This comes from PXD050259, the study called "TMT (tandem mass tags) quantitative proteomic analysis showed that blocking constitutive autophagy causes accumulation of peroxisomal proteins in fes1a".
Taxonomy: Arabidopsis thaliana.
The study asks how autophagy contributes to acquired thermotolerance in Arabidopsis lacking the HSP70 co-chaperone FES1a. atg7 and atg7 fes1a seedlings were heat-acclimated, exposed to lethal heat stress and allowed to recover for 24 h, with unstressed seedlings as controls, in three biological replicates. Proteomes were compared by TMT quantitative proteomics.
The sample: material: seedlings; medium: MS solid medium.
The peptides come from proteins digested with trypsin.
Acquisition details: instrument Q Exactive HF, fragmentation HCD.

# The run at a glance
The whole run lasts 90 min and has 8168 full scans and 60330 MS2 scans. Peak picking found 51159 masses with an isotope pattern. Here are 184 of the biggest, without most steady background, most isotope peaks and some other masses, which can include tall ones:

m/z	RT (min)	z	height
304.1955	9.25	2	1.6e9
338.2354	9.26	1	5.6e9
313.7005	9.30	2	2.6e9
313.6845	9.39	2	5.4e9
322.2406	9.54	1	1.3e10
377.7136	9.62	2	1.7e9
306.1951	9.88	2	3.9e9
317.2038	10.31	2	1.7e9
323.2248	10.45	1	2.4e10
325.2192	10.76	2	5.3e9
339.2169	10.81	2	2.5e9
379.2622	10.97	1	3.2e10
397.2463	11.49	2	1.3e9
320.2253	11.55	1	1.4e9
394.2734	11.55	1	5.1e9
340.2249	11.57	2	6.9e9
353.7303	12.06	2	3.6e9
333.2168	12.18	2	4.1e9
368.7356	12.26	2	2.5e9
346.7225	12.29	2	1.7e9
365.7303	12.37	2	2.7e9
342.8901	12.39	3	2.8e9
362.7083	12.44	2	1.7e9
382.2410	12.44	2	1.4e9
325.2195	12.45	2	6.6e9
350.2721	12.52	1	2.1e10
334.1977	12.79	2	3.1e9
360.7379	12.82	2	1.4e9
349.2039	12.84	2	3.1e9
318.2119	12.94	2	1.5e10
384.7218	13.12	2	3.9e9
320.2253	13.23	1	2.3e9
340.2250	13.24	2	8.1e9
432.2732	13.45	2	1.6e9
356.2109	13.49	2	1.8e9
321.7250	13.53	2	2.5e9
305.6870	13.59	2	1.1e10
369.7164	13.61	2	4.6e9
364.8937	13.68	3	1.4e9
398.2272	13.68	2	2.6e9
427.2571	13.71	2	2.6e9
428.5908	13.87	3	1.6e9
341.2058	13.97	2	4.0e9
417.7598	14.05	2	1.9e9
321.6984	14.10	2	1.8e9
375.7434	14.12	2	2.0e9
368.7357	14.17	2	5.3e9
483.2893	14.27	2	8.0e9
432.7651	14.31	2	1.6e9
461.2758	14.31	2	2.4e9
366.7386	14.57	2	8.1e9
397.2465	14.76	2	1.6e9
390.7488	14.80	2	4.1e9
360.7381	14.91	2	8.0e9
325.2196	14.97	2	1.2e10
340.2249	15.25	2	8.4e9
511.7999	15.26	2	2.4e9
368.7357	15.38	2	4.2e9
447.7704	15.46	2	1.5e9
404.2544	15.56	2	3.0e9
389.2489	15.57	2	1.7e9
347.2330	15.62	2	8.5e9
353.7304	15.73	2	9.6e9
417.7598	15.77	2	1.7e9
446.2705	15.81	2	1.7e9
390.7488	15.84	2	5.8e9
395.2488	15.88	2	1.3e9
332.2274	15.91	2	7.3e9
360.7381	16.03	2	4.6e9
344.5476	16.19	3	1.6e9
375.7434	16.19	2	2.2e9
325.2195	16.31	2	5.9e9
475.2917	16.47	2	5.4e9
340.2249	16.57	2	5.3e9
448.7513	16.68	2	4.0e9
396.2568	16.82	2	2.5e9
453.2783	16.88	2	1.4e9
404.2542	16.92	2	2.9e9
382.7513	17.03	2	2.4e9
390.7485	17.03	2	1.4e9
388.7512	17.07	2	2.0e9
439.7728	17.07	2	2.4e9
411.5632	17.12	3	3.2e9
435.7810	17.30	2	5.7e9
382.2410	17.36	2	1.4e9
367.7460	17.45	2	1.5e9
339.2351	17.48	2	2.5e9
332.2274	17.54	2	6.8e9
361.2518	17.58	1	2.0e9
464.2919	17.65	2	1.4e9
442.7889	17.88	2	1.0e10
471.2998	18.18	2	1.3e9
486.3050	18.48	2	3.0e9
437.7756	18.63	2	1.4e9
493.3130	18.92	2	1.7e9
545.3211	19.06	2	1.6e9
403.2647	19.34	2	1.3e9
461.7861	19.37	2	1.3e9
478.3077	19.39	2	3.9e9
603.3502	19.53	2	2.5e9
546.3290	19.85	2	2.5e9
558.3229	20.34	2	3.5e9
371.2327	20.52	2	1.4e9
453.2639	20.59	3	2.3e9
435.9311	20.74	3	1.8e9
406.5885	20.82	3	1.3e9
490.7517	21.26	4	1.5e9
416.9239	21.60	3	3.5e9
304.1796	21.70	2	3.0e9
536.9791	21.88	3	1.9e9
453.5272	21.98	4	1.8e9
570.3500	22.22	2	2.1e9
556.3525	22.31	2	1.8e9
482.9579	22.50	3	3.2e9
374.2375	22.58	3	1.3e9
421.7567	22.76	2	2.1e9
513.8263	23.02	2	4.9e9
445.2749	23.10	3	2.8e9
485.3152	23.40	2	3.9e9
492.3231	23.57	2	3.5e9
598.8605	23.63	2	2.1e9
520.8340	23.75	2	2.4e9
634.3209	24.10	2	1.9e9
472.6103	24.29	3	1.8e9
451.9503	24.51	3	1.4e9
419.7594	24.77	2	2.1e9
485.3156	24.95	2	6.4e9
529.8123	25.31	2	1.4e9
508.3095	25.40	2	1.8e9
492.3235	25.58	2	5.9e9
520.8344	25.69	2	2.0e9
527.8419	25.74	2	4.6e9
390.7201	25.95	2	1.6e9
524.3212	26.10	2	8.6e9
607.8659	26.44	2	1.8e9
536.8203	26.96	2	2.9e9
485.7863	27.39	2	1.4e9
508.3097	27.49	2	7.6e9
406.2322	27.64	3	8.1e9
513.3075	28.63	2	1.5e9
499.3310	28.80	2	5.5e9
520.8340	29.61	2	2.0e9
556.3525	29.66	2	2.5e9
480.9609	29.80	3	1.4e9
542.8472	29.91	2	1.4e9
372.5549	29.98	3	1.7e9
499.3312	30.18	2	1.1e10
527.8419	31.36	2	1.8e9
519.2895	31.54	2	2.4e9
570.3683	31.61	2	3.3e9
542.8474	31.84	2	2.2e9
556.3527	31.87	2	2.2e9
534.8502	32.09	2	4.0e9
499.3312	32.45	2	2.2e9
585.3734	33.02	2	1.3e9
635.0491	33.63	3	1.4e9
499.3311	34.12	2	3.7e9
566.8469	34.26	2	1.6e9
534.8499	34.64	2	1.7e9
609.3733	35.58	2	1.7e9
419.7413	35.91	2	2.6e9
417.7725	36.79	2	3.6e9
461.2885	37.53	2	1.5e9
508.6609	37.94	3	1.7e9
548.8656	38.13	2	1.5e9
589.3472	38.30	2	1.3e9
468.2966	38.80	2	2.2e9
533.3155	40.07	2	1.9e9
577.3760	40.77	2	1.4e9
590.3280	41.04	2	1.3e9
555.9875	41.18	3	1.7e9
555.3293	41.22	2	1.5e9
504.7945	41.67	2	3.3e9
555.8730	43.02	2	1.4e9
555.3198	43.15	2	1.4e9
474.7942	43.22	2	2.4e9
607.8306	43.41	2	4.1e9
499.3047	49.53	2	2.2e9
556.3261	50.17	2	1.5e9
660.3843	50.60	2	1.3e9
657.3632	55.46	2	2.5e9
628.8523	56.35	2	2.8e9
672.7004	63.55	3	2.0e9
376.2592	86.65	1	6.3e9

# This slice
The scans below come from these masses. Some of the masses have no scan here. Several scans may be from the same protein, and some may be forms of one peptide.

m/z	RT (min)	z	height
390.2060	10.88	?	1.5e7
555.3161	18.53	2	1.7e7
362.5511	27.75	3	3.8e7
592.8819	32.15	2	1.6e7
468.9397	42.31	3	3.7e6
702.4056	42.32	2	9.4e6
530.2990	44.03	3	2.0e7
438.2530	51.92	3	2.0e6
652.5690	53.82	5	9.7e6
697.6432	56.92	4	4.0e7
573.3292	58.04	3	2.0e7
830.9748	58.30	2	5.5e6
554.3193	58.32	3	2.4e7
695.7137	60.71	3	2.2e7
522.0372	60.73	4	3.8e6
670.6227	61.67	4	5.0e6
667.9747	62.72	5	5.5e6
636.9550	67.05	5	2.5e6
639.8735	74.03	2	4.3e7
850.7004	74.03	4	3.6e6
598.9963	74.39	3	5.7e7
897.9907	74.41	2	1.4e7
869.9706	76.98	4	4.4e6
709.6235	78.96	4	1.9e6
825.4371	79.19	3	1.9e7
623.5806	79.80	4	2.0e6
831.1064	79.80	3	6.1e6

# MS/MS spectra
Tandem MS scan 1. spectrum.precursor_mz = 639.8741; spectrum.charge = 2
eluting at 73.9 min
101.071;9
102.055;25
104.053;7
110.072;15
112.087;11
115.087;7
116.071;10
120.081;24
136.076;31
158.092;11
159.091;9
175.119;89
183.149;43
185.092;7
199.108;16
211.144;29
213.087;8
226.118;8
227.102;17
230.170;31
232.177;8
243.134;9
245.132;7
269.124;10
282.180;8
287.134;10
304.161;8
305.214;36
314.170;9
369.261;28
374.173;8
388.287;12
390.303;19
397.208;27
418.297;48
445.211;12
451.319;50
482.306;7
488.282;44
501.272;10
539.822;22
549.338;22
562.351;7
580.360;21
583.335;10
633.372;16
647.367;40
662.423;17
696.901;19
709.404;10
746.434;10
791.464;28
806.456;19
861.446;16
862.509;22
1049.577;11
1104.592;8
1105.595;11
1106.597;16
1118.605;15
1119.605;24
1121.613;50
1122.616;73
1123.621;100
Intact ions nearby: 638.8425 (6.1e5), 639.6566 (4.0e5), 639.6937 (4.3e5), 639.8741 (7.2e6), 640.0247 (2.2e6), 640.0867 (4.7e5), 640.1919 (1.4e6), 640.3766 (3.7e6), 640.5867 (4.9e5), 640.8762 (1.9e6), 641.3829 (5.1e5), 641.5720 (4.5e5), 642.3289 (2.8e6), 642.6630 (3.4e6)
Proposed sequence: (+304.21)-IMLEAIER
Posterior probability: 99%
Protein: TSA1-like protein (NAI2, Q9LSB4)
Interpreted peaks:
ion	m/z
E immonium	102.055
M immonium	104.053
R-17 immonium	112.087
y1-17	158.092
y1	175.119
y2-17	287.134
y2	304.161
intact tag	305.214
internal-LEA	314.170
internal-MLE	374.173
a1	390.303
b1	418.297
internal-MLEA	445.211
y4	488.282
b2	549.338
b3	662.423
b4	791.464
y7	861.446
b5	862.509

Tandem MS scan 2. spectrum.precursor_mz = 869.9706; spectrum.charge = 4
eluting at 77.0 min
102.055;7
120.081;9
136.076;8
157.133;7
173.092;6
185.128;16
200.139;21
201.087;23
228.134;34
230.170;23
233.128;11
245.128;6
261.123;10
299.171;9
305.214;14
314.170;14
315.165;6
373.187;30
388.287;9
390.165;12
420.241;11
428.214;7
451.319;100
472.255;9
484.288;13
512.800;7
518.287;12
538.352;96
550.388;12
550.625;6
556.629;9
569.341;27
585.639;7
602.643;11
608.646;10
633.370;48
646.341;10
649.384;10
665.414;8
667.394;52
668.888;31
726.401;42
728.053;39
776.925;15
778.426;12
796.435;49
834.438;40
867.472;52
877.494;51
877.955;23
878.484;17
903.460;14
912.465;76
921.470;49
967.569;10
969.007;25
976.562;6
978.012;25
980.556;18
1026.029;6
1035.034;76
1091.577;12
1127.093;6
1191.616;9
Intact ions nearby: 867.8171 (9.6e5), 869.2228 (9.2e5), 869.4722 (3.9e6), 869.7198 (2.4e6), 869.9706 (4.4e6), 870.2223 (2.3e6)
Proposed sequence: (+304.21)-DK(+304.21)DGLQADTDSSINIAEILAEESK(+304.21) via the M+2 peak
Posterior probability: 99%
Protein: TSA1-like protein (NAI2, Q9LSB4)
Interpreted peaks:
ion	m/z
E immonium	102.055
internal-IA-28	157.133
internal-AE-28	173.092
internal-IA	185.128
internal-IN-28	200.139
internal-AE	201.087
internal-IN	228.134
internal-GLQ	299.171
intact tag	305.214
internal-IAE	314.170
internal-SIN	315.165
b1	420.241
internal-LQAD	428.214
y1	451.319
b3^2	484.288
b4^2	512.800
y2	538.352
b5^2	569.341
b6^2	633.370
y3-18	649.384
y3	667.394
b7^2	668.888
b8^2	726.401
b9^2	776.925
y4-18	778.426
y4	796.435
b10^2	834.438
y5	867.472
b11^2	877.955
b12-18^2	912.465
b12^2	921.470
b3	967.569
b13-18^2	969.007
b13^2	978.012
y6	980.556
b14-18^2	1026.029
b14^2	1035.034
b15^2	1091.577
b16^2	1127.093
b17^2	1191.616

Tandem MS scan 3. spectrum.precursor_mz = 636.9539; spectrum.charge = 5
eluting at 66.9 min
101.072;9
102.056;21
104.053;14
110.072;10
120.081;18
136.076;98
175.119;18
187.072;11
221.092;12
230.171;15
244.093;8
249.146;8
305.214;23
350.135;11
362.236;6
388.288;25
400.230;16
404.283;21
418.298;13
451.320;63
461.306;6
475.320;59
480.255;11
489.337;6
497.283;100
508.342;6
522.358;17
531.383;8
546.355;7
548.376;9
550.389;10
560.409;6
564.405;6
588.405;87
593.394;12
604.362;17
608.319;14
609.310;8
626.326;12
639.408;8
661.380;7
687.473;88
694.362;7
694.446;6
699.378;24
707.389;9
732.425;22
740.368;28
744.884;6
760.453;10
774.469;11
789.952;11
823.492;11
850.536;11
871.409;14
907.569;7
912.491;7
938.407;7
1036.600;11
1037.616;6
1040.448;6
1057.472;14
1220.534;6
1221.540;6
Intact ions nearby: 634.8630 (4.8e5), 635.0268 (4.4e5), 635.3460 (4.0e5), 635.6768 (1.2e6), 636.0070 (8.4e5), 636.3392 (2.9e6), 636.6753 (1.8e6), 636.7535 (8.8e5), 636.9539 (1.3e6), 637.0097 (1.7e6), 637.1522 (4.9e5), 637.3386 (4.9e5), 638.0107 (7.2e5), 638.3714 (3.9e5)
Proposed sequence: (+304.21)-GLEQLK(+304.21)ADDLTGINDEEHAAK(+304.21) via the M+1 peak
Posterior probability: 99%
Protein: TSA1-like protein (NAI2, Q9LSB4)
Interpreted peaks:
ion	m/z
Q immonium	101.072
E immonium	102.056
H immonium	110.072
intact tag	305.214
b1	362.236
y1	451.320
b2	475.320
y2	522.358
y3	593.394
b3	604.362
y8^2	609.310
b6^2	639.408
y10^2	694.362
b4	732.425
y11^2	744.884
b9^2	789.952

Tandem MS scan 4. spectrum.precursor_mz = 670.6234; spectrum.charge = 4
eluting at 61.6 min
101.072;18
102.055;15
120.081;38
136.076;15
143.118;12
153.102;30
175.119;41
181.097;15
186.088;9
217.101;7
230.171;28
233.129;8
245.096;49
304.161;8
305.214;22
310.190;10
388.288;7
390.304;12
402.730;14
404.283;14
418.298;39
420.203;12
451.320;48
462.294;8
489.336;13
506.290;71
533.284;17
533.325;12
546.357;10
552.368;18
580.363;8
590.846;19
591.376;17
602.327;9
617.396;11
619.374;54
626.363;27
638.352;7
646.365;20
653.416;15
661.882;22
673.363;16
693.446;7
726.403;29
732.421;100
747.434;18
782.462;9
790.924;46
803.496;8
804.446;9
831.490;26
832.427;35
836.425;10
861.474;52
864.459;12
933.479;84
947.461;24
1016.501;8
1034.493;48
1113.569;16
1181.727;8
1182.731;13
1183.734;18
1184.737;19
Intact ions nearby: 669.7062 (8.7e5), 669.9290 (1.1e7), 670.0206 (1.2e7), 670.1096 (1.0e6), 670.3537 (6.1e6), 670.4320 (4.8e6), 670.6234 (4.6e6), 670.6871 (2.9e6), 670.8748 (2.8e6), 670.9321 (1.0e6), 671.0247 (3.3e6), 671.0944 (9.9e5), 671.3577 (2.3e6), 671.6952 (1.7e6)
Proposed sequence: (+304.21)-AK(+304.21)DEQAAEEFAVETTK(+304.21)
Posterior probability: 99%
Protein: TSA1-like protein (NAI2, Q9LSB4)
Interpreted peaks:
ion	m/z
Q immonium	101.072
E immonium	102.055
F immonium	120.081
intact tag	305.214
y1	451.320
b3^2	462.294
y2	552.368
b5^2	590.846
b6^2	626.363
y3	653.416
b7^2	661.882
b8^2	726.403
y4	782.462
b9^2	790.924
b10^2	864.459

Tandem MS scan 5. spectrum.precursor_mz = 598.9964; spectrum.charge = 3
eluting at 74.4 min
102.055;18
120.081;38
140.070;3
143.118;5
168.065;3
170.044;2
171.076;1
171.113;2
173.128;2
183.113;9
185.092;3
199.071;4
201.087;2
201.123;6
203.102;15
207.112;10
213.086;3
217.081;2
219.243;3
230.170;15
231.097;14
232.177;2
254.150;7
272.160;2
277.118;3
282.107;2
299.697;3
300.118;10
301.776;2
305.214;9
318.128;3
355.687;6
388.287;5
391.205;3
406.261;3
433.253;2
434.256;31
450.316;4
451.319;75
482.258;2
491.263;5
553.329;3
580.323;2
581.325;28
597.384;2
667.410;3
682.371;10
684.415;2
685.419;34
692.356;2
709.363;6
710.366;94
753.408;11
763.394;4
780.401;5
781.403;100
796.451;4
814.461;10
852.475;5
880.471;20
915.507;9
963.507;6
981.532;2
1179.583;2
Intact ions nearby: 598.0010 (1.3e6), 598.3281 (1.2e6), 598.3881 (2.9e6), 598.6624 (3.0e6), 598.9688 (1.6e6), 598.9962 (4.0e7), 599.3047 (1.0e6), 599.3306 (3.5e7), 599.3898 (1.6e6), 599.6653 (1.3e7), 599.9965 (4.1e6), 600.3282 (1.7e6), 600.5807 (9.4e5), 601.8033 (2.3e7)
Proposed sequence: (+304.21)-EFEAVTESFK(+304.21)
Posterior probability: 99%
Protein: TSA1-like protein (NAI2, Q9LSB4)
Interpreted peaks:
ion	m/z
E immonium	102.055
F immonium	120.081
internal-AV-28	143.118
internal-AV	171.113
internal-VT-28	173.128
internal-VT-18	183.113
internal-ES-18	199.071
internal-EA	201.087
internal-VT	201.123
internal-TE-28	203.102
internal-TE-18	213.086
internal-ES	217.081
internal-TE	231.097
internal-AVT-18	254.150
internal-AVT	272.160
internal-FE	277.118
y2^2	299.697
internal-TES-18	300.118
intact tag	305.214
internal-TES	318.128
a1	406.261
b1	434.256
y1	451.319
a2	553.329
b2	581.325
y3-18	667.410
a3	682.371
y3	685.419
b3-18	692.356
b3	710.366
a4	753.408
b4-18	763.394
b4	781.403
y4-18	796.451
y4	814.461
a5	852.475
b5	880.471
y5	915.507
b6-18	963.507
b8-18	1179.583

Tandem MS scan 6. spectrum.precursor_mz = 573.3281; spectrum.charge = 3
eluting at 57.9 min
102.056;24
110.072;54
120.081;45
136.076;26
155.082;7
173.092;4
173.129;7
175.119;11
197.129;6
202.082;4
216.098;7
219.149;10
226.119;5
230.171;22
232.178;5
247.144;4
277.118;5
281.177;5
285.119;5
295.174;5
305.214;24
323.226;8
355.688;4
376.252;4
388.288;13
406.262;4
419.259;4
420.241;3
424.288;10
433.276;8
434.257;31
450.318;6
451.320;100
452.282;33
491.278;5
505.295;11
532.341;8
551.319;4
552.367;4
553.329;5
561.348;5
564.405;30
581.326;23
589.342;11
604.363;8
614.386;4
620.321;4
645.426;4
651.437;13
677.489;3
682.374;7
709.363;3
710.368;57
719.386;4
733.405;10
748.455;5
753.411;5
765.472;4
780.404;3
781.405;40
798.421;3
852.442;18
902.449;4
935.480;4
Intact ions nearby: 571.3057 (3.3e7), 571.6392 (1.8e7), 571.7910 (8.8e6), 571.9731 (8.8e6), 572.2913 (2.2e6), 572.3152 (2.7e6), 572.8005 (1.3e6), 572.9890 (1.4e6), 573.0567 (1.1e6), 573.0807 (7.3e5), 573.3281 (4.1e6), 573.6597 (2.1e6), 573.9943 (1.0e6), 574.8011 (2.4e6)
Proposed sequence: (+304.21)-EFEAATNSLK(+304.21)
Posterior probability: 99%
Protein: TSA1-like protein (NAI2, Q9LSB4)
Interpreted peaks:
ion	m/z
E immonium	102.056
F immonium	120.081
internal-AT-18	155.082
internal-AT	173.092
internal-NS	202.082
internal-TN	216.098
internal-FE	277.118
intact tag	305.214
a1	406.262
b1	434.257
y1	451.320
a2	553.329
y2	564.405
b2	581.326
y3	651.437
a3	682.374
b3	710.368
y4-17	748.455
a4	753.411
y4	765.472
b4	781.405
b5	852.442
b6-18	935.480

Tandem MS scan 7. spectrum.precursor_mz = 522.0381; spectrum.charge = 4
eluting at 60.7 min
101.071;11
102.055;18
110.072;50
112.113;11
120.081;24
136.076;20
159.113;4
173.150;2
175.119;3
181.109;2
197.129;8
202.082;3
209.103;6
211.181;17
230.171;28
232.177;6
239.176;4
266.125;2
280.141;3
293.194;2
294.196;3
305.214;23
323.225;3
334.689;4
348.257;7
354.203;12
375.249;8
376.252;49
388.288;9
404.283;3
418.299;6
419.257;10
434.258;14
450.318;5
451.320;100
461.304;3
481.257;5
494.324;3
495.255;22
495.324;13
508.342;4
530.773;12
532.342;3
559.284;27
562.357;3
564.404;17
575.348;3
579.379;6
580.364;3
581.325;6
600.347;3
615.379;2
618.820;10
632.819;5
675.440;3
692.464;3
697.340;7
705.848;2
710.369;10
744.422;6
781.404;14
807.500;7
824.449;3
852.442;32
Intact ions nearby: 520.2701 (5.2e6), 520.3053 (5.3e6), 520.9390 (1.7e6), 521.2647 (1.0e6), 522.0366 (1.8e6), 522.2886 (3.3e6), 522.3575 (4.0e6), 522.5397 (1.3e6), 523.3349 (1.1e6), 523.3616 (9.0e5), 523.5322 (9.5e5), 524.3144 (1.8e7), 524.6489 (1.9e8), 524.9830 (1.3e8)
Proposed sequence: (+304.21)-EFEAAHAGFEQLK(+304.21)
Posterior probability: 99%
Protein: TSA1-like protein (NAI2, Q9LSB4)
Interpreted peaks:
ion	m/z
Q immonium	101.071
E immonium	102.055
H immonium	110.072
F immonium	120.081
internal-AH-28	181.109
internal-AH	209.103
internal-HAG	266.125
internal-AAH	280.141
intact tag	305.214
b1	434.258
y1	451.320
b6^2	495.255
b7^2	530.773
b8^2	559.284
y2	564.404
b2	581.325
b9^2	632.819
y3-17	675.440
y3	692.464
b10^2	697.340
b3	710.369
b4	781.404
a5	824.449
b5	852.442

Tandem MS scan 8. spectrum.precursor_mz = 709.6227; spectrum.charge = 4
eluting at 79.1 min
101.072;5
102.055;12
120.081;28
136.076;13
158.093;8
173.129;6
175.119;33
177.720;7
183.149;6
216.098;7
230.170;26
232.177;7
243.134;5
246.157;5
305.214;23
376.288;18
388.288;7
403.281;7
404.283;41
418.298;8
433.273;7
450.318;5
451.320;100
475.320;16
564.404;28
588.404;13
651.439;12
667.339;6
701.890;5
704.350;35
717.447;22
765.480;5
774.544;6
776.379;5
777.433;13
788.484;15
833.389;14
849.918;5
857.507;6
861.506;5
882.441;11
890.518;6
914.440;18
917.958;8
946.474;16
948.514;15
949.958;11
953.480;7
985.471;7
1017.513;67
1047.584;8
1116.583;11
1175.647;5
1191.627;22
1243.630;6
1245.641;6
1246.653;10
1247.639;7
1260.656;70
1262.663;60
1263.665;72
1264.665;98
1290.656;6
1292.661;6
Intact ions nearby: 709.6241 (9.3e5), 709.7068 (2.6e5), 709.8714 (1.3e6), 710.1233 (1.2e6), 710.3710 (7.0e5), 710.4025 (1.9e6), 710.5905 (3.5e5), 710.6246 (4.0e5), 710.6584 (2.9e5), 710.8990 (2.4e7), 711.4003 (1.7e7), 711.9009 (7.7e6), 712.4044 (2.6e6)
Against scan 6, this peptide measures about 1117.50 Da heavier. Shared peaks include scan 6's y1, y2, y3 and y4.
Proposed sequence: (+304.21)-QSM(+15.99)LDEIEREFEAATNSLK(+304.21)
Posterior probability: 99%
Protein: TSA1-like protein (NAI2, Q9LSB4)
Interpreted peaks:
ion	m/z
Q immonium	101.072
E immonium	102.055
F immonium	120.081
intact tag	305.214
b1	433.273
y1	451.320
y2	564.404
y3	651.439
b3	667.339
y4	765.480
b10^2	776.379
b11^2	849.918
b12^2	914.440
b13^2	949.958
b14^2	985.471

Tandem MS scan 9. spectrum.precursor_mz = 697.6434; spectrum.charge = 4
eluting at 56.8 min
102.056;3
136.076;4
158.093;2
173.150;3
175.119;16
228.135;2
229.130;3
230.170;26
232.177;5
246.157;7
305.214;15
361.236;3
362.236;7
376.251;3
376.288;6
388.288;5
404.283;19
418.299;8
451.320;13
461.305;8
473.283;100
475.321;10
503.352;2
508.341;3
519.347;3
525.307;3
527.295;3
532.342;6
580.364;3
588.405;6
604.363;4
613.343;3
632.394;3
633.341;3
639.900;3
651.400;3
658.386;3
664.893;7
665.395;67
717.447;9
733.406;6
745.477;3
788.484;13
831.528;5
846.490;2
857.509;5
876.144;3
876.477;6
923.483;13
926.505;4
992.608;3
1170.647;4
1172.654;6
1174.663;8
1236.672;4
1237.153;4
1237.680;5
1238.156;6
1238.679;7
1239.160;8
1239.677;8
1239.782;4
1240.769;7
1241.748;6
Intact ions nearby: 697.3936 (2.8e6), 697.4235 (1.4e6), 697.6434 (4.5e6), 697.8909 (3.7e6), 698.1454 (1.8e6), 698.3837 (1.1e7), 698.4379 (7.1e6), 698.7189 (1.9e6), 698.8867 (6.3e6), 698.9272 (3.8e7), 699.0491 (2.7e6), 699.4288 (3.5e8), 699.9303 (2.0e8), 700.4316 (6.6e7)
Proposed sequence: (+304.21)-GLEELK(+304.21)NESEQAENK(+304.21)R via the M+1 peak
Posterior probability: 90%
Protein: TSA1-like protein (NAI2, Q9LSB4)
Interpreted peaks:
ion	m/z
E immonium	102.056
y1-17	158.093
y1	175.119
intact tag	305.214
y3^2	361.236
b1	362.236
b2	475.321
y6^2	525.307
b3	604.363
y8^2	633.341
b6^2	639.900
b4	733.406
b5	846.490

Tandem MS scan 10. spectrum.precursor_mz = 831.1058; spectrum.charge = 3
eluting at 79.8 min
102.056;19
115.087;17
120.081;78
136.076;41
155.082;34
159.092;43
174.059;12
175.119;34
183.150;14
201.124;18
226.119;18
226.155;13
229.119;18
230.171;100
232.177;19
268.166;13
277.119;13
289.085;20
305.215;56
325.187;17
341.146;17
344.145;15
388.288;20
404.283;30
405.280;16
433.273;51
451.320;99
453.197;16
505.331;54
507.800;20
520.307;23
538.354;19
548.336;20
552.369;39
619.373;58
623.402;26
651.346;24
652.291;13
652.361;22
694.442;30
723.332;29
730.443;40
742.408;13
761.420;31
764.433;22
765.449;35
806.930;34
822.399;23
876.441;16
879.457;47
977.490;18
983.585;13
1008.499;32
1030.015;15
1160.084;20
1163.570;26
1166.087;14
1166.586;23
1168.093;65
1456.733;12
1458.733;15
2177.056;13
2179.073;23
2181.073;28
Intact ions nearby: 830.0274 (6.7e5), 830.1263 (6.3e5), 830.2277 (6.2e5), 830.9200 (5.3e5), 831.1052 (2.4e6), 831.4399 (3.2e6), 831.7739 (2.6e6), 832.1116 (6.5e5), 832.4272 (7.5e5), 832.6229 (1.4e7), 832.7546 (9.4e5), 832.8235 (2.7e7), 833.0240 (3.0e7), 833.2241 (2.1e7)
Proposed sequence: (+304.21)-QSMLDEIERDFEAATK(+304.21)
Posterior probability: 99%
Protein: TSA1-like protein (NAI2, Q9LSB4)
Interpreted peaks:
ion	m/z
E immonium	102.056
F immonium	120.081
intact tag	305.215
a1	405.280
b1	433.273
y1	451.320
b2	520.307
y2	552.369
y3	623.402
b3	651.346
y4	694.442
y10^2	742.408
b4	764.433
y11^2	806.930
b5	879.457
b6	1008.499
y15^2	1030.015

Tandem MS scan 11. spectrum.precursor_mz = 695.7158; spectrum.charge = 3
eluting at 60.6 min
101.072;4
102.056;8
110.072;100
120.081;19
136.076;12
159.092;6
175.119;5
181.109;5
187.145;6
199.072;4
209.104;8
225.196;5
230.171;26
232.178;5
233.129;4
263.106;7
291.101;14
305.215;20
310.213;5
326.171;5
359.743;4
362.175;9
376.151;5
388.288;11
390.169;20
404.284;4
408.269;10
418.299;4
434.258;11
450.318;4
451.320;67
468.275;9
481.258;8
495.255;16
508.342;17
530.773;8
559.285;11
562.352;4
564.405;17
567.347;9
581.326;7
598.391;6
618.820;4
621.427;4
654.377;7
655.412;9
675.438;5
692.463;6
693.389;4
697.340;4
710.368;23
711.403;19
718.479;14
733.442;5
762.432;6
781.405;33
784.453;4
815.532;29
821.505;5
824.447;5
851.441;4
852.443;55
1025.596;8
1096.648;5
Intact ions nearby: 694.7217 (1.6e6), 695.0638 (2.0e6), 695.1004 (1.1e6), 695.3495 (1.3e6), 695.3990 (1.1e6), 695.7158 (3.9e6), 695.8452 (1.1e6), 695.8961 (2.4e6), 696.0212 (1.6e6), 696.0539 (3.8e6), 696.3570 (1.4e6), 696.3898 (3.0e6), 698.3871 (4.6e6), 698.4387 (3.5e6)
The same neutral mass as scan 7, at another charge and at about the same time. Shared peaks include that scan's b5, b6^2, b7^2, b8^2, b10^2, y1, y2 and y3.
Proposed sequence: (+304.21)-EFEAAHAGFEQLK(+304.21)
Posterior probability: 99%
Protein: TSA1-like protein (NAI2, Q9LSB4)
Interpreted peaks:
ion	m/z
Q immonium	101.072
E immonium	102.056
H immonium	110.072
F immonium	120.081
internal-AH-28	181.109
internal-AH	209.104
intact tag	305.215
b1	434.258
y1	451.320
b6^2	495.255
b7^2	530.773
b8^2	559.285
y2	564.405
b2	581.326
y3-17	675.438
y3	692.463
b10^2	697.340
b3	710.368
b4	781.405
y4	821.505
a5	824.447
b5	852.443
y6	1025.596

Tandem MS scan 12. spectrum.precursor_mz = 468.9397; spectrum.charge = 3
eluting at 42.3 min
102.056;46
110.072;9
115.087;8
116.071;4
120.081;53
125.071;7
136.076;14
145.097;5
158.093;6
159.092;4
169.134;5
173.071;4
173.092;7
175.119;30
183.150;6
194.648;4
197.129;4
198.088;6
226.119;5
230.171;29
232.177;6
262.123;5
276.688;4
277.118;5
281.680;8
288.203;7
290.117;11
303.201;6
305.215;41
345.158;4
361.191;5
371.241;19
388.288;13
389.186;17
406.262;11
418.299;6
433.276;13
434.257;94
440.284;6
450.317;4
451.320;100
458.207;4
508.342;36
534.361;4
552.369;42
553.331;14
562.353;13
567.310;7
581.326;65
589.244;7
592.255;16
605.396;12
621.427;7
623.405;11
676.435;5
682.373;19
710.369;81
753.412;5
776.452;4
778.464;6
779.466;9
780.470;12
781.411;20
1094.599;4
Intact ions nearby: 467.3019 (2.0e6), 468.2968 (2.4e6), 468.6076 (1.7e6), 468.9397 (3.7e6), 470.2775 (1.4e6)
Proposed sequence: (+304.21)-EFEAATK(+304.21) via the M+1 peak
Posterior probability: 99%
Protein: TSA1-like protein (NAI2, Q9LSB4) (or a close relative)
Interpreted peaks:
ion	m/z
E immonium	102.056
F immonium	120.081
internal-AT-28	145.097
internal-AT	173.092
y2^2	276.688
internal-FE	277.118
y3-18^2	303.201
intact tag	305.215
a1	406.262
b1	434.257
y1	451.320
y2-18	534.361
y2	552.369
a2	553.331
b2	581.326
y3-18	605.396
y3	623.405
y4-18	676.435
a3	682.373
b3	710.369
a4	753.412
b4	781.411

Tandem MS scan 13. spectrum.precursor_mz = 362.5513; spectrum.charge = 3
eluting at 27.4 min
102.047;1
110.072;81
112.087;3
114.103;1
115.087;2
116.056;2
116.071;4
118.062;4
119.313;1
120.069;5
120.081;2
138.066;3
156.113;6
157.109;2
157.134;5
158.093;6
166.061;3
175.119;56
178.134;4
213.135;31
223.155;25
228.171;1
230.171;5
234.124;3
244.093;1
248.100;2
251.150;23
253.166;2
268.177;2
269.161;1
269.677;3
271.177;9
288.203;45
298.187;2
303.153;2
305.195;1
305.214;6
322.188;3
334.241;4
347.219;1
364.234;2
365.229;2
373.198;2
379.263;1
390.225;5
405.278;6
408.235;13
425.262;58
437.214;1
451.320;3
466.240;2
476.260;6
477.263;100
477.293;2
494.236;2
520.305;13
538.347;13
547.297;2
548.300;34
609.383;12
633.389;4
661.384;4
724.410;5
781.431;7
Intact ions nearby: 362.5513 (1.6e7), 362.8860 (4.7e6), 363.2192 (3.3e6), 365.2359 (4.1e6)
Proposed sequence: (+304.21)-GDALHIR
Posterior probability: 99%
Protein: TSA1-like protein (NAI2, Q9LSB4)
Interpreted peaks:
ion	m/z
H immonium	110.072
R-17 immonium	112.087
y1-18	157.109
y1-17	158.093
y1	175.119
y3^2	213.135
internal-LH-28	223.155
internal-LH	251.150
y4^2	269.677
y2-17	271.177
y2	288.203
y5^2	305.195
intact tag	305.214
internal-ALH	322.188
a1	334.241
internal-LHI	364.234
y3-17	408.235
y3	425.262
internal-DALH	437.214
b2	477.263
a3	520.305
y4	538.347
b3	548.300
y5	609.383
a4	633.389
b4	661.384
y6	724.410

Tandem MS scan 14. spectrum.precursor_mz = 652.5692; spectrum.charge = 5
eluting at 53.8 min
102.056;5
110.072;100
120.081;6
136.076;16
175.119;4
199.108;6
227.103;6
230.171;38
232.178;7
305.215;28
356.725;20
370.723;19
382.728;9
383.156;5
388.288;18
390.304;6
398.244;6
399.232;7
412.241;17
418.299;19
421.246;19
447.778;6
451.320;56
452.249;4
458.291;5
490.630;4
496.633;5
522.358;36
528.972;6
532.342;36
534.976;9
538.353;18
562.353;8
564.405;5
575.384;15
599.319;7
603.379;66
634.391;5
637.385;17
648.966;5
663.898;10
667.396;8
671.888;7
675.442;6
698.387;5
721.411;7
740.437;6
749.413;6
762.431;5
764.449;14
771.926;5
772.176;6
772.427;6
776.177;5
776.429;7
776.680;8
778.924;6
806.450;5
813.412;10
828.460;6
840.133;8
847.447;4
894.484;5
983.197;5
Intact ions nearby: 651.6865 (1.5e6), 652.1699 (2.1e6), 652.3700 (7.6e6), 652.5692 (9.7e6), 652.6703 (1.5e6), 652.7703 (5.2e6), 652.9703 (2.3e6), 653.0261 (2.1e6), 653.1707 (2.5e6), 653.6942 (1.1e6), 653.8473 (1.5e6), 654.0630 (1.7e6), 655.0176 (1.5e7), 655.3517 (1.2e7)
Proposed sequence: (+304.21)-INAHTVK(+304.21)DDVDDK(+304.21)EQDAK(+304.21) via the M+1 peak
Posterior probability: 99%
Protein: TSA1-like protein (NAI2, Q9LSB4)
Interpreted peaks:
ion	m/z
E immonium	102.056
H immonium	110.072
intact tag	305.215
b4^2	370.723
a1	390.304
b5-18^2	412.241
b1	418.299
b5^2	421.246
y1	451.320
b7^3	458.291
b8^3	496.633
y2	522.358
b2	532.342
b9^3	534.976
internal-K(+304.21)E	562.353
a3	575.384
b3	603.379
y3	637.385
precursor-17^5	648.966
y6^2	663.898
y7^2	721.411
b4	740.437
internal-VK(+304.21)DD	762.431
y8^2	778.924
y13^3	806.450
y9^2	828.460
y14^3	840.133
y5	894.484

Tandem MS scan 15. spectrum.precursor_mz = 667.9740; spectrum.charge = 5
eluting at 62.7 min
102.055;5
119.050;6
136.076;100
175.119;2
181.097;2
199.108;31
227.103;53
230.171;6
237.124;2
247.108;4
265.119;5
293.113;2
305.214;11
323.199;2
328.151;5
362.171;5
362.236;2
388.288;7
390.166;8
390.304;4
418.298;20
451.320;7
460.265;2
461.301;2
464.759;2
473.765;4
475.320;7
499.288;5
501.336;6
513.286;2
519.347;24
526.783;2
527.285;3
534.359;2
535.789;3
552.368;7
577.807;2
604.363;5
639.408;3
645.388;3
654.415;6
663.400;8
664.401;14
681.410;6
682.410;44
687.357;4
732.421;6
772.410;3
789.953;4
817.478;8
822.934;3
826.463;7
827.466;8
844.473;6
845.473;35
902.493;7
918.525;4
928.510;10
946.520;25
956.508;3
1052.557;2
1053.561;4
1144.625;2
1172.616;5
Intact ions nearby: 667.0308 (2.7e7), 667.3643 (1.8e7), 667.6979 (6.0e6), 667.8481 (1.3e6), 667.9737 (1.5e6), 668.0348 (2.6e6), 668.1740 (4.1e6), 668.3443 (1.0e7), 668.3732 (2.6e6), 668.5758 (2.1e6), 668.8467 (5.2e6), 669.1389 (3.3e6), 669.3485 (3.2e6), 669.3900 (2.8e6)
Proposed sequence: (+304.21)-GLEQLK(+304.21)ADDLTGINDEEHAAK(+304.21)R
Posterior probability: 90%
Protein: TSA1-like protein (NAI2, Q9LSB4)
Interpreted peaks:
ion	m/z
E immonium	102.055
y1	175.119
intact tag	305.214
b1	362.236
b2	475.320
b3	604.363
b6^2	639.408
y9^2	687.357
b4	732.421
y11^2	772.410
b9^2	789.953
y12^2	822.934

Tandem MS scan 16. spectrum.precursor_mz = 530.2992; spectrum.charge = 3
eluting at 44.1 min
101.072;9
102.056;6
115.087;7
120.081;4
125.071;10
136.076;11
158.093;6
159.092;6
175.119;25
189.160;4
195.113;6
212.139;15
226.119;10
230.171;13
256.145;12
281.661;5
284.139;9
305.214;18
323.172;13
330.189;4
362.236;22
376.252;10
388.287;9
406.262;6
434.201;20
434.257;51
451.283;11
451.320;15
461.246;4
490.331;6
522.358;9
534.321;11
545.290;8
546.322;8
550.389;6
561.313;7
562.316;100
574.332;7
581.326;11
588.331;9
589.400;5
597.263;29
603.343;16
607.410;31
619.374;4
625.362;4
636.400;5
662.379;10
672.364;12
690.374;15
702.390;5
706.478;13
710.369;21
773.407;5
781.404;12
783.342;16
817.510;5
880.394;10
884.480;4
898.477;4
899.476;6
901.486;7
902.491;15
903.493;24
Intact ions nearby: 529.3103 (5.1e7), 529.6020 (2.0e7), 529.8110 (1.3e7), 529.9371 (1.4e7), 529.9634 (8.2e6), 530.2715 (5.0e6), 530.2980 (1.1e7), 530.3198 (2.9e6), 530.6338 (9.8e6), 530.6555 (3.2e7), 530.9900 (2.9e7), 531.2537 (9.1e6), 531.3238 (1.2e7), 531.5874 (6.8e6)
Proposed sequence: (+304.21)-EFEAATNAK(+304.21)
Posterior probability: 99%
Protein: TSA1-like protein (NAI2, Q9LSB4)
Interpreted peaks:
ion	m/z
E immonium	102.056
F immonium	120.081
intact tag	305.214
a1	406.262
b1	434.257
y1	451.320
y2	522.358
b2	581.326
y3-17	619.374
y3	636.400
b3	710.369
b4	781.404

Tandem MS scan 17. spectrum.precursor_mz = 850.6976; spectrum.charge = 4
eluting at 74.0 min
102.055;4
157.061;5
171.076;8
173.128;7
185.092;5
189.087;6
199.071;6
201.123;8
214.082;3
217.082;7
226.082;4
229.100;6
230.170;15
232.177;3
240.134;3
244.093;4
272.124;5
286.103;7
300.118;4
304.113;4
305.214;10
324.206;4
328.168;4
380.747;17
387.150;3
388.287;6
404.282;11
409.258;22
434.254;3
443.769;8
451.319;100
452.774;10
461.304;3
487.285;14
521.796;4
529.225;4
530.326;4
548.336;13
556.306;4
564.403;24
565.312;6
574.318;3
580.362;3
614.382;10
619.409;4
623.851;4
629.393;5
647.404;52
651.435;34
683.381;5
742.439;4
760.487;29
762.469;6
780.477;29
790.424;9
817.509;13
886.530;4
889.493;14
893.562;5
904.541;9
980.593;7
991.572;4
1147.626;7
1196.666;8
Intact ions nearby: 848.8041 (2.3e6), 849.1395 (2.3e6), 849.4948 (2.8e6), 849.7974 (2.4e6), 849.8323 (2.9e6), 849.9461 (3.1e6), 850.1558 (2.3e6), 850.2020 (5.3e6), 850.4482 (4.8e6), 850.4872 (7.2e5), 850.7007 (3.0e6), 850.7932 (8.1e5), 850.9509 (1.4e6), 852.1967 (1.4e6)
Proposed sequence: (+304.21)-VGSVLGSSSSVTSTTSESAATSESIESLK(+304.21) via the M+3 peak
Posterior probability: 99%
Protein: TSA1-like protein (NAI2, Q9LSB4)
Interpreted peaks:
ion	m/z
E immonium	102.055
internal-TS-18	171.076
internal-VT-28	173.128
internal-TS	189.087
internal-SE-18	199.071
internal-VT	201.123
internal-SE	217.082
internal-SES-18	286.103
internal-SES	304.113
intact tag	305.214
b1	404.282
y1	451.319
b2	461.304
b3-18	530.326
b3	548.336
y2	564.403
a4	619.409
b4-18	629.393
b4	647.404
y3	651.435
b5	760.487
y4-18	762.469
y4	780.477
b6	817.509
b7-18	886.530
y5	893.562
b7	904.541
y6	980.593
b8	991.572
b10-18	1147.626
y8	1196.666

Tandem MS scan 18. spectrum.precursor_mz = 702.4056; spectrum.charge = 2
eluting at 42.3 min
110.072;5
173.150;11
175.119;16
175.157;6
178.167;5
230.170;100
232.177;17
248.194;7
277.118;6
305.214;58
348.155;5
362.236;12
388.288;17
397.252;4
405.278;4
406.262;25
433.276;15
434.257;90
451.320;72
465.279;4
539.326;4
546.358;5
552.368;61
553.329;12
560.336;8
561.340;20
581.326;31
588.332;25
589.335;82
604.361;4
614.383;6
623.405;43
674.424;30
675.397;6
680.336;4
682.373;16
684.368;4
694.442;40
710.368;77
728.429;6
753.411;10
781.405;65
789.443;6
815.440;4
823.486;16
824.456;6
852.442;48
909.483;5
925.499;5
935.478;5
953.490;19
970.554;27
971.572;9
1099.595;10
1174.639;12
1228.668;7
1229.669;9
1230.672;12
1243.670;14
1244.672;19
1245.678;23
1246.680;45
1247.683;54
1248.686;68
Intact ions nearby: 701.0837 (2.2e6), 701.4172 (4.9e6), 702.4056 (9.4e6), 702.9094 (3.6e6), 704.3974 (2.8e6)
Proposed sequence: (+304.21)-EFEAATK(+304.21)
Posterior probability: 99%
Protein: TSA1-like protein (NAI2, Q9LSB4) (or a close relative)
Interpreted peaks:
ion	m/z
internal-FE	277.118
intact tag	305.214
internal-FEA	348.155
a1	406.262
b1	434.257
y1	451.320
y2	552.368
a2	553.329
b2	581.326
y3	623.405
a3	682.373
y4	694.442
b3	710.368
a4	753.411
b4	781.405
y5	823.486
b5	852.442
a6	925.499
b6-18	935.478
b6	953.490
y6	970.554

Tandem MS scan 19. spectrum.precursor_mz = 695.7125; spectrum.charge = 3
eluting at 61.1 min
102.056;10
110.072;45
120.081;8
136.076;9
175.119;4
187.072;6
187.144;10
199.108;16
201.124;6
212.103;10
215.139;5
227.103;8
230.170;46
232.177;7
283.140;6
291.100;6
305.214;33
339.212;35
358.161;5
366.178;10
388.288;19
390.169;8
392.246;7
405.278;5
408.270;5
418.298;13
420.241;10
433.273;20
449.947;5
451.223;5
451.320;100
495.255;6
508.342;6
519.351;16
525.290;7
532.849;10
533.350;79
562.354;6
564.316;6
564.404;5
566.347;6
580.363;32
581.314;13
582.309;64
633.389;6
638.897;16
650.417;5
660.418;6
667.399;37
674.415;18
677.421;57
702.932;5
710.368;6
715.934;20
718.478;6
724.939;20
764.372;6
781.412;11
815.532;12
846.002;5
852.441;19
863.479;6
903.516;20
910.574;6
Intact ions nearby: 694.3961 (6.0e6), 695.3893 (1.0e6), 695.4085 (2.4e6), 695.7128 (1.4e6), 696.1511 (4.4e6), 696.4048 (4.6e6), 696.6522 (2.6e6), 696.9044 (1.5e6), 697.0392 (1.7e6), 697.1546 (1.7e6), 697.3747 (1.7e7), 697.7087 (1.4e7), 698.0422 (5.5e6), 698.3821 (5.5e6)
The same neutral mass as scan 7, at another charge and at about the same time. Recurring here: scan 7's b3, b4, b5, b6^2, y1 and y2.
Proposed sequence: (+304.21)-EFEAAHAGFEQLK(+304.21)
Posterior probability: 99%
Protein: TSA1-like protein (NAI2, Q9LSB4)
Interpreted peaks:
ion	m/z
E immonium	102.056
H immonium	110.072
F immonium	120.081
intact tag	305.214
y1	451.320
b6^2	495.255
y2	564.404
b3	710.368
b4	781.412
b5	852.441

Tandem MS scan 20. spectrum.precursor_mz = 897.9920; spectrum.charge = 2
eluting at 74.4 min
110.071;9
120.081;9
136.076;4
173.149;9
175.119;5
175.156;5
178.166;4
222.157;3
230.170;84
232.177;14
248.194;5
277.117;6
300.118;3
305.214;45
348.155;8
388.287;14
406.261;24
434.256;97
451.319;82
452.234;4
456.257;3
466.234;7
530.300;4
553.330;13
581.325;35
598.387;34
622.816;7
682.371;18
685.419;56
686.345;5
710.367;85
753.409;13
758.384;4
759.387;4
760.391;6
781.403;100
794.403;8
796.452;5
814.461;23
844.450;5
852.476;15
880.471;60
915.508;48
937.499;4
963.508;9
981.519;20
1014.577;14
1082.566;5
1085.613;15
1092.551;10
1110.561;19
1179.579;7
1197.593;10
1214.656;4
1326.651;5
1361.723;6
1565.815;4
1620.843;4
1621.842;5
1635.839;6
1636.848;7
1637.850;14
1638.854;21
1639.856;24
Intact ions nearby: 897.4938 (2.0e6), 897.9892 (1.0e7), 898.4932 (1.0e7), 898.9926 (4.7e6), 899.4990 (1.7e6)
Same neutral mass as scan 5, in a different charge state and at about the same time. Shared peaks include scan 5's b2, b3, b4, b5, y1, y3, y4 and y5.
Proposed sequence: (+304.21)-EFEAVTESFK(+304.21)
Posterior probability: 99%
Protein: TSA1-like protein (NAI2, Q9LSB4)
Interpreted peaks:
ion	m/z
F immonium	120.081
internal-FE	277.117
intact tag	305.214
internal-FEA	348.155
a1	406.261
b1	434.256
y1	451.319
a2	553.330
b2	581.325
y2	598.387
a3	682.371
y3	685.419
b3	710.367
a4	753.409
b4	781.403
y4-18	796.452
y4	814.461
a5	852.476
b5	880.471
y5	915.508
b6-18	963.508
b6	981.519
y6	1014.577
a7	1082.566
y7	1085.613
b7-18	1092.551
b7	1110.561
b8-18	1179.579
b8	1197.593
y8	1214.656
b9-18	1326.651
y9	1361.723

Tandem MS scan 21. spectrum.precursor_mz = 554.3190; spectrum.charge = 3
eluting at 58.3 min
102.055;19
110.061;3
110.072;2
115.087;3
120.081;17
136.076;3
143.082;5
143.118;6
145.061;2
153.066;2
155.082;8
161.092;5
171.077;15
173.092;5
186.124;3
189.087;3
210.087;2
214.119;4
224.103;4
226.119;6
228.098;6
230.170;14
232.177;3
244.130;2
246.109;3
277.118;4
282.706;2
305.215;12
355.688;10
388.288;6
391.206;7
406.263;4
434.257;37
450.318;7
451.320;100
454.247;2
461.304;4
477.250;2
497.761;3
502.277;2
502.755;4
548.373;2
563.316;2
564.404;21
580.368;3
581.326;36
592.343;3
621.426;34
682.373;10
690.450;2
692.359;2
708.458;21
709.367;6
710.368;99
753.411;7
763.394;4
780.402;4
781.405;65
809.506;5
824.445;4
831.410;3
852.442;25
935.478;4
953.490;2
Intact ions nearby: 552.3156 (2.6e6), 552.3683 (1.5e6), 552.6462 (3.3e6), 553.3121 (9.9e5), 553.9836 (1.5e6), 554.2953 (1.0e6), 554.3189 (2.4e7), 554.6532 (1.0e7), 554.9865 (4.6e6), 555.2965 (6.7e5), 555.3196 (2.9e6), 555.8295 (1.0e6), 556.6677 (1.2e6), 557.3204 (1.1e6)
Proposed sequence: (+304.21)-EFEAATSGLK(+304.21)
Posterior probability: 99%
Protein: TSA1-like protein (NAI2, Q9LSB4)
Interpreted peaks:
ion	m/z
E immonium	102.055
internal-AA-28	115.087
F immonium	120.081
internal-AA	143.082
internal-SG	145.061
internal-AT-18	155.082
internal-TS-28	161.092
internal-TS-18	171.077
internal-AT	173.092
internal-TS	189.087
internal-AAT-18	226.119
internal-TSG-18	228.098
internal-AAT	244.130
internal-TSG	246.109
internal-FE	277.118
y2^2	282.706
intact tag	305.215
a1	406.263
b1	434.257
y1	451.320
b2-18	563.316
y2	564.404
b2	581.326
y3	621.426
a3	682.373
y4-18	690.450
b3-18	692.359
y4	708.458
b3	710.368
a4	753.411
b4-18	763.394
b4	781.405
y5	809.506
a5	824.445
b5	852.442
b6-18	935.478
b6	953.490

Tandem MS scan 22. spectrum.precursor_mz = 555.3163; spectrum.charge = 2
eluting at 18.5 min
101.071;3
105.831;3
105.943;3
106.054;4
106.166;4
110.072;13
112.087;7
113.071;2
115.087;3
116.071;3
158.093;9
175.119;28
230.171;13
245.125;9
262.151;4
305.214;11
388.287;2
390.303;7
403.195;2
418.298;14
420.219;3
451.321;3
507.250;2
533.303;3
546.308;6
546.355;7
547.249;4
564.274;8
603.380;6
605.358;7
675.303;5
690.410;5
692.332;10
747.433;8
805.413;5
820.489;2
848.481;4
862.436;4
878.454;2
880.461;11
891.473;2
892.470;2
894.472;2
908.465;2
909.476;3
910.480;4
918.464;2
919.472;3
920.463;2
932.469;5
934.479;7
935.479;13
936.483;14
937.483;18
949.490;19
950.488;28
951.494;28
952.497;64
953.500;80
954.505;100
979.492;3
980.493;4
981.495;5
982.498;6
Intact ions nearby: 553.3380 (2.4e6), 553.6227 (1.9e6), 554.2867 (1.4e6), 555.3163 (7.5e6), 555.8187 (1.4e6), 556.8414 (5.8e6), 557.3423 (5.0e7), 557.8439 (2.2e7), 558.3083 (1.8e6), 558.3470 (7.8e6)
Proposed sequence: (+304.21)-LQGSGTSR
Posterior probability: 99%
Protein: TSA1-like protein (NAI2, Q9LSB4)
Interpreted peaks:
ion	m/z
Q immonium	101.071
R-17 immonium	112.087
y1-17	158.093
y1	175.119
y2-17	245.125
y2	262.151
intact tag	305.214
a1	390.303
y4-17	403.195
b1	418.298
y4	420.219
y5	507.250
precursor-18^2	546.308
b2	546.355
y6-17	547.249
y6	564.274
b3	603.380
y7-17	675.303
b4	690.410
y7	692.332
b5	747.433
a6	820.489
b6	848.481

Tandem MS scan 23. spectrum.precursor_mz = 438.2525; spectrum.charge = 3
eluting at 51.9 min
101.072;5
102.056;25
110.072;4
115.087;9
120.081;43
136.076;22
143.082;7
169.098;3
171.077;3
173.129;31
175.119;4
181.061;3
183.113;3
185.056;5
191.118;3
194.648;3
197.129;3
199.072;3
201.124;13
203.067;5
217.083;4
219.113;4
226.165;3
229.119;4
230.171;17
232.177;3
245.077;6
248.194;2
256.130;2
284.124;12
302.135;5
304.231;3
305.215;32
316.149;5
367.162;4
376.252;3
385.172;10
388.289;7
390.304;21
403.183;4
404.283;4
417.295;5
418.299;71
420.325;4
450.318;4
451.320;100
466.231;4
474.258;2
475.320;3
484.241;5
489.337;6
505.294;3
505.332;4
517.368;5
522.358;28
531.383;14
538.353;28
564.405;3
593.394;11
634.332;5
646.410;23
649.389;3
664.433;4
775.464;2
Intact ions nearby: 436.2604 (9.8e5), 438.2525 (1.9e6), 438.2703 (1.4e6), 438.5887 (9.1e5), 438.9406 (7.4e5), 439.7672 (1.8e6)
Proposed sequence: TVDSVFAAAK(+304.21)
Posterior probability: 99%
Protein: TSA1-like protein (NAI2, Q9LSB4)
Interpreted peaks:
ion	m/z
F immonium	120.081
a2	173.129
b2-18	183.113
b2	201.124
y1^2	226.165
internal-VDS-18	284.124
internal-VDS	302.135
intact tag	305.215
b3	316.149
b4-18	385.172
b4	403.183
y1	451.320
b5-18	484.241
y2-17	505.332
y2	522.358
y3	593.394
y4	664.433

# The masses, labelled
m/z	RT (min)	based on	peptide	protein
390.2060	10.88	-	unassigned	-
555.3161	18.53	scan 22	(+304.21)-LQGSGTSR	NAI2
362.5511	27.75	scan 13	(+304.21)-GDALHIR	NAI2
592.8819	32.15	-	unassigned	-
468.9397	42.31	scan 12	(+304.21)-EFEAATK(+304.21) via the M+1 peak	NAI2 (or a close relative)
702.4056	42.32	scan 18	(+304.21)-EFEAATK(+304.21)	NAI2 (or a close relative)
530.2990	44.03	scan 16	(+304.21)-EFEAATNAK(+304.21)	NAI2
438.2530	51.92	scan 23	TVDSVFAAAK(+304.21)	NAI2
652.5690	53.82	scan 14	(+304.21)-INAHTVK(+304.21)DDVDDK(+304.21)EQDAK(+304.21) via the M+1 peak	NAI2
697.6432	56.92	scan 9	(+304.21)-GLEELK(+304.21)NESEQAENK(+304.21)R via the M+1 peak	NAI2
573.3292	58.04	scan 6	(+304.21)-EFEAATNSLK(+304.21)	NAI2
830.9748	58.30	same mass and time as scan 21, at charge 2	(+304.21)-EFEAATSGLK(+304.21)	NAI2
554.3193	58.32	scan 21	(+304.21)-EFEAATSGLK(+304.21)	NAI2
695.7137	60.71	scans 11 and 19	(+304.21)-EFEAAHAGFEQLK(+304.21)	NAI2
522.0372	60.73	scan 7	(+304.21)-EFEAAHAGFEQLK(+304.21)	NAI2
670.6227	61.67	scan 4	(+304.21)-AK(+304.21)DEQAAEEFAVETTK(+304.21)	NAI2
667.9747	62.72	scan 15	(+304.21)-GLEQLK(+304.21)ADDLTGINDEEHAAK(+304.21)R	NAI2
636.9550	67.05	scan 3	(+304.21)-GLEQLK(+304.21)ADDLTGINDEEHAAK(+304.21) via the M+1 peak	NAI2
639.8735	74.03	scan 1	(+304.21)-IMLEAIER	NAI2
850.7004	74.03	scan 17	(+304.21)-VGSVLGSSSSVTSTTSESAATSESIESLK(+304.21) via the M+3 peak	NAI2
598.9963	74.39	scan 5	(+304.21)-EFEAVTESFK(+304.21)	NAI2
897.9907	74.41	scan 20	(+304.21)-EFEAVTESFK(+304.21)	NAI2
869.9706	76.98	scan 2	(+304.21)-DK(+304.21)DGLQADTDSSINIAEILAEESK(+304.21) via the M+2 peak	NAI2
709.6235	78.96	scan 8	(+304.21)-QSM(+15.99)LDEIEREFEAATNSLK(+304.21)	NAI2
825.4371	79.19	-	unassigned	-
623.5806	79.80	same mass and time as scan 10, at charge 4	(+304.21)-QSMLDEIERDFEAATK(+304.21)	NAI2
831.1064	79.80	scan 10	(+304.21)-QSMLDEIERDFEAATK(+304.21)	NAI2

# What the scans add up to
- Scans 1, 2, 3, 4, 5, 6, 7, 8, 9, 10, 11, 12, 13, 14, 15, 16, 17, 18, 19, 20, 21, 22 and 23: 19 peptides of TSA1-like protein (NAI2, Q9LSB4). These scans cover residues 158-170, 187-224, 271-280, 284-301, 312-321, 341-359, 388-394, 419-426, 434-449, 459-467, 512-543, 563-591, 672-681, 687-693 and 743-758 of its 772 residues. 1 of the peptides could also come from a close relative.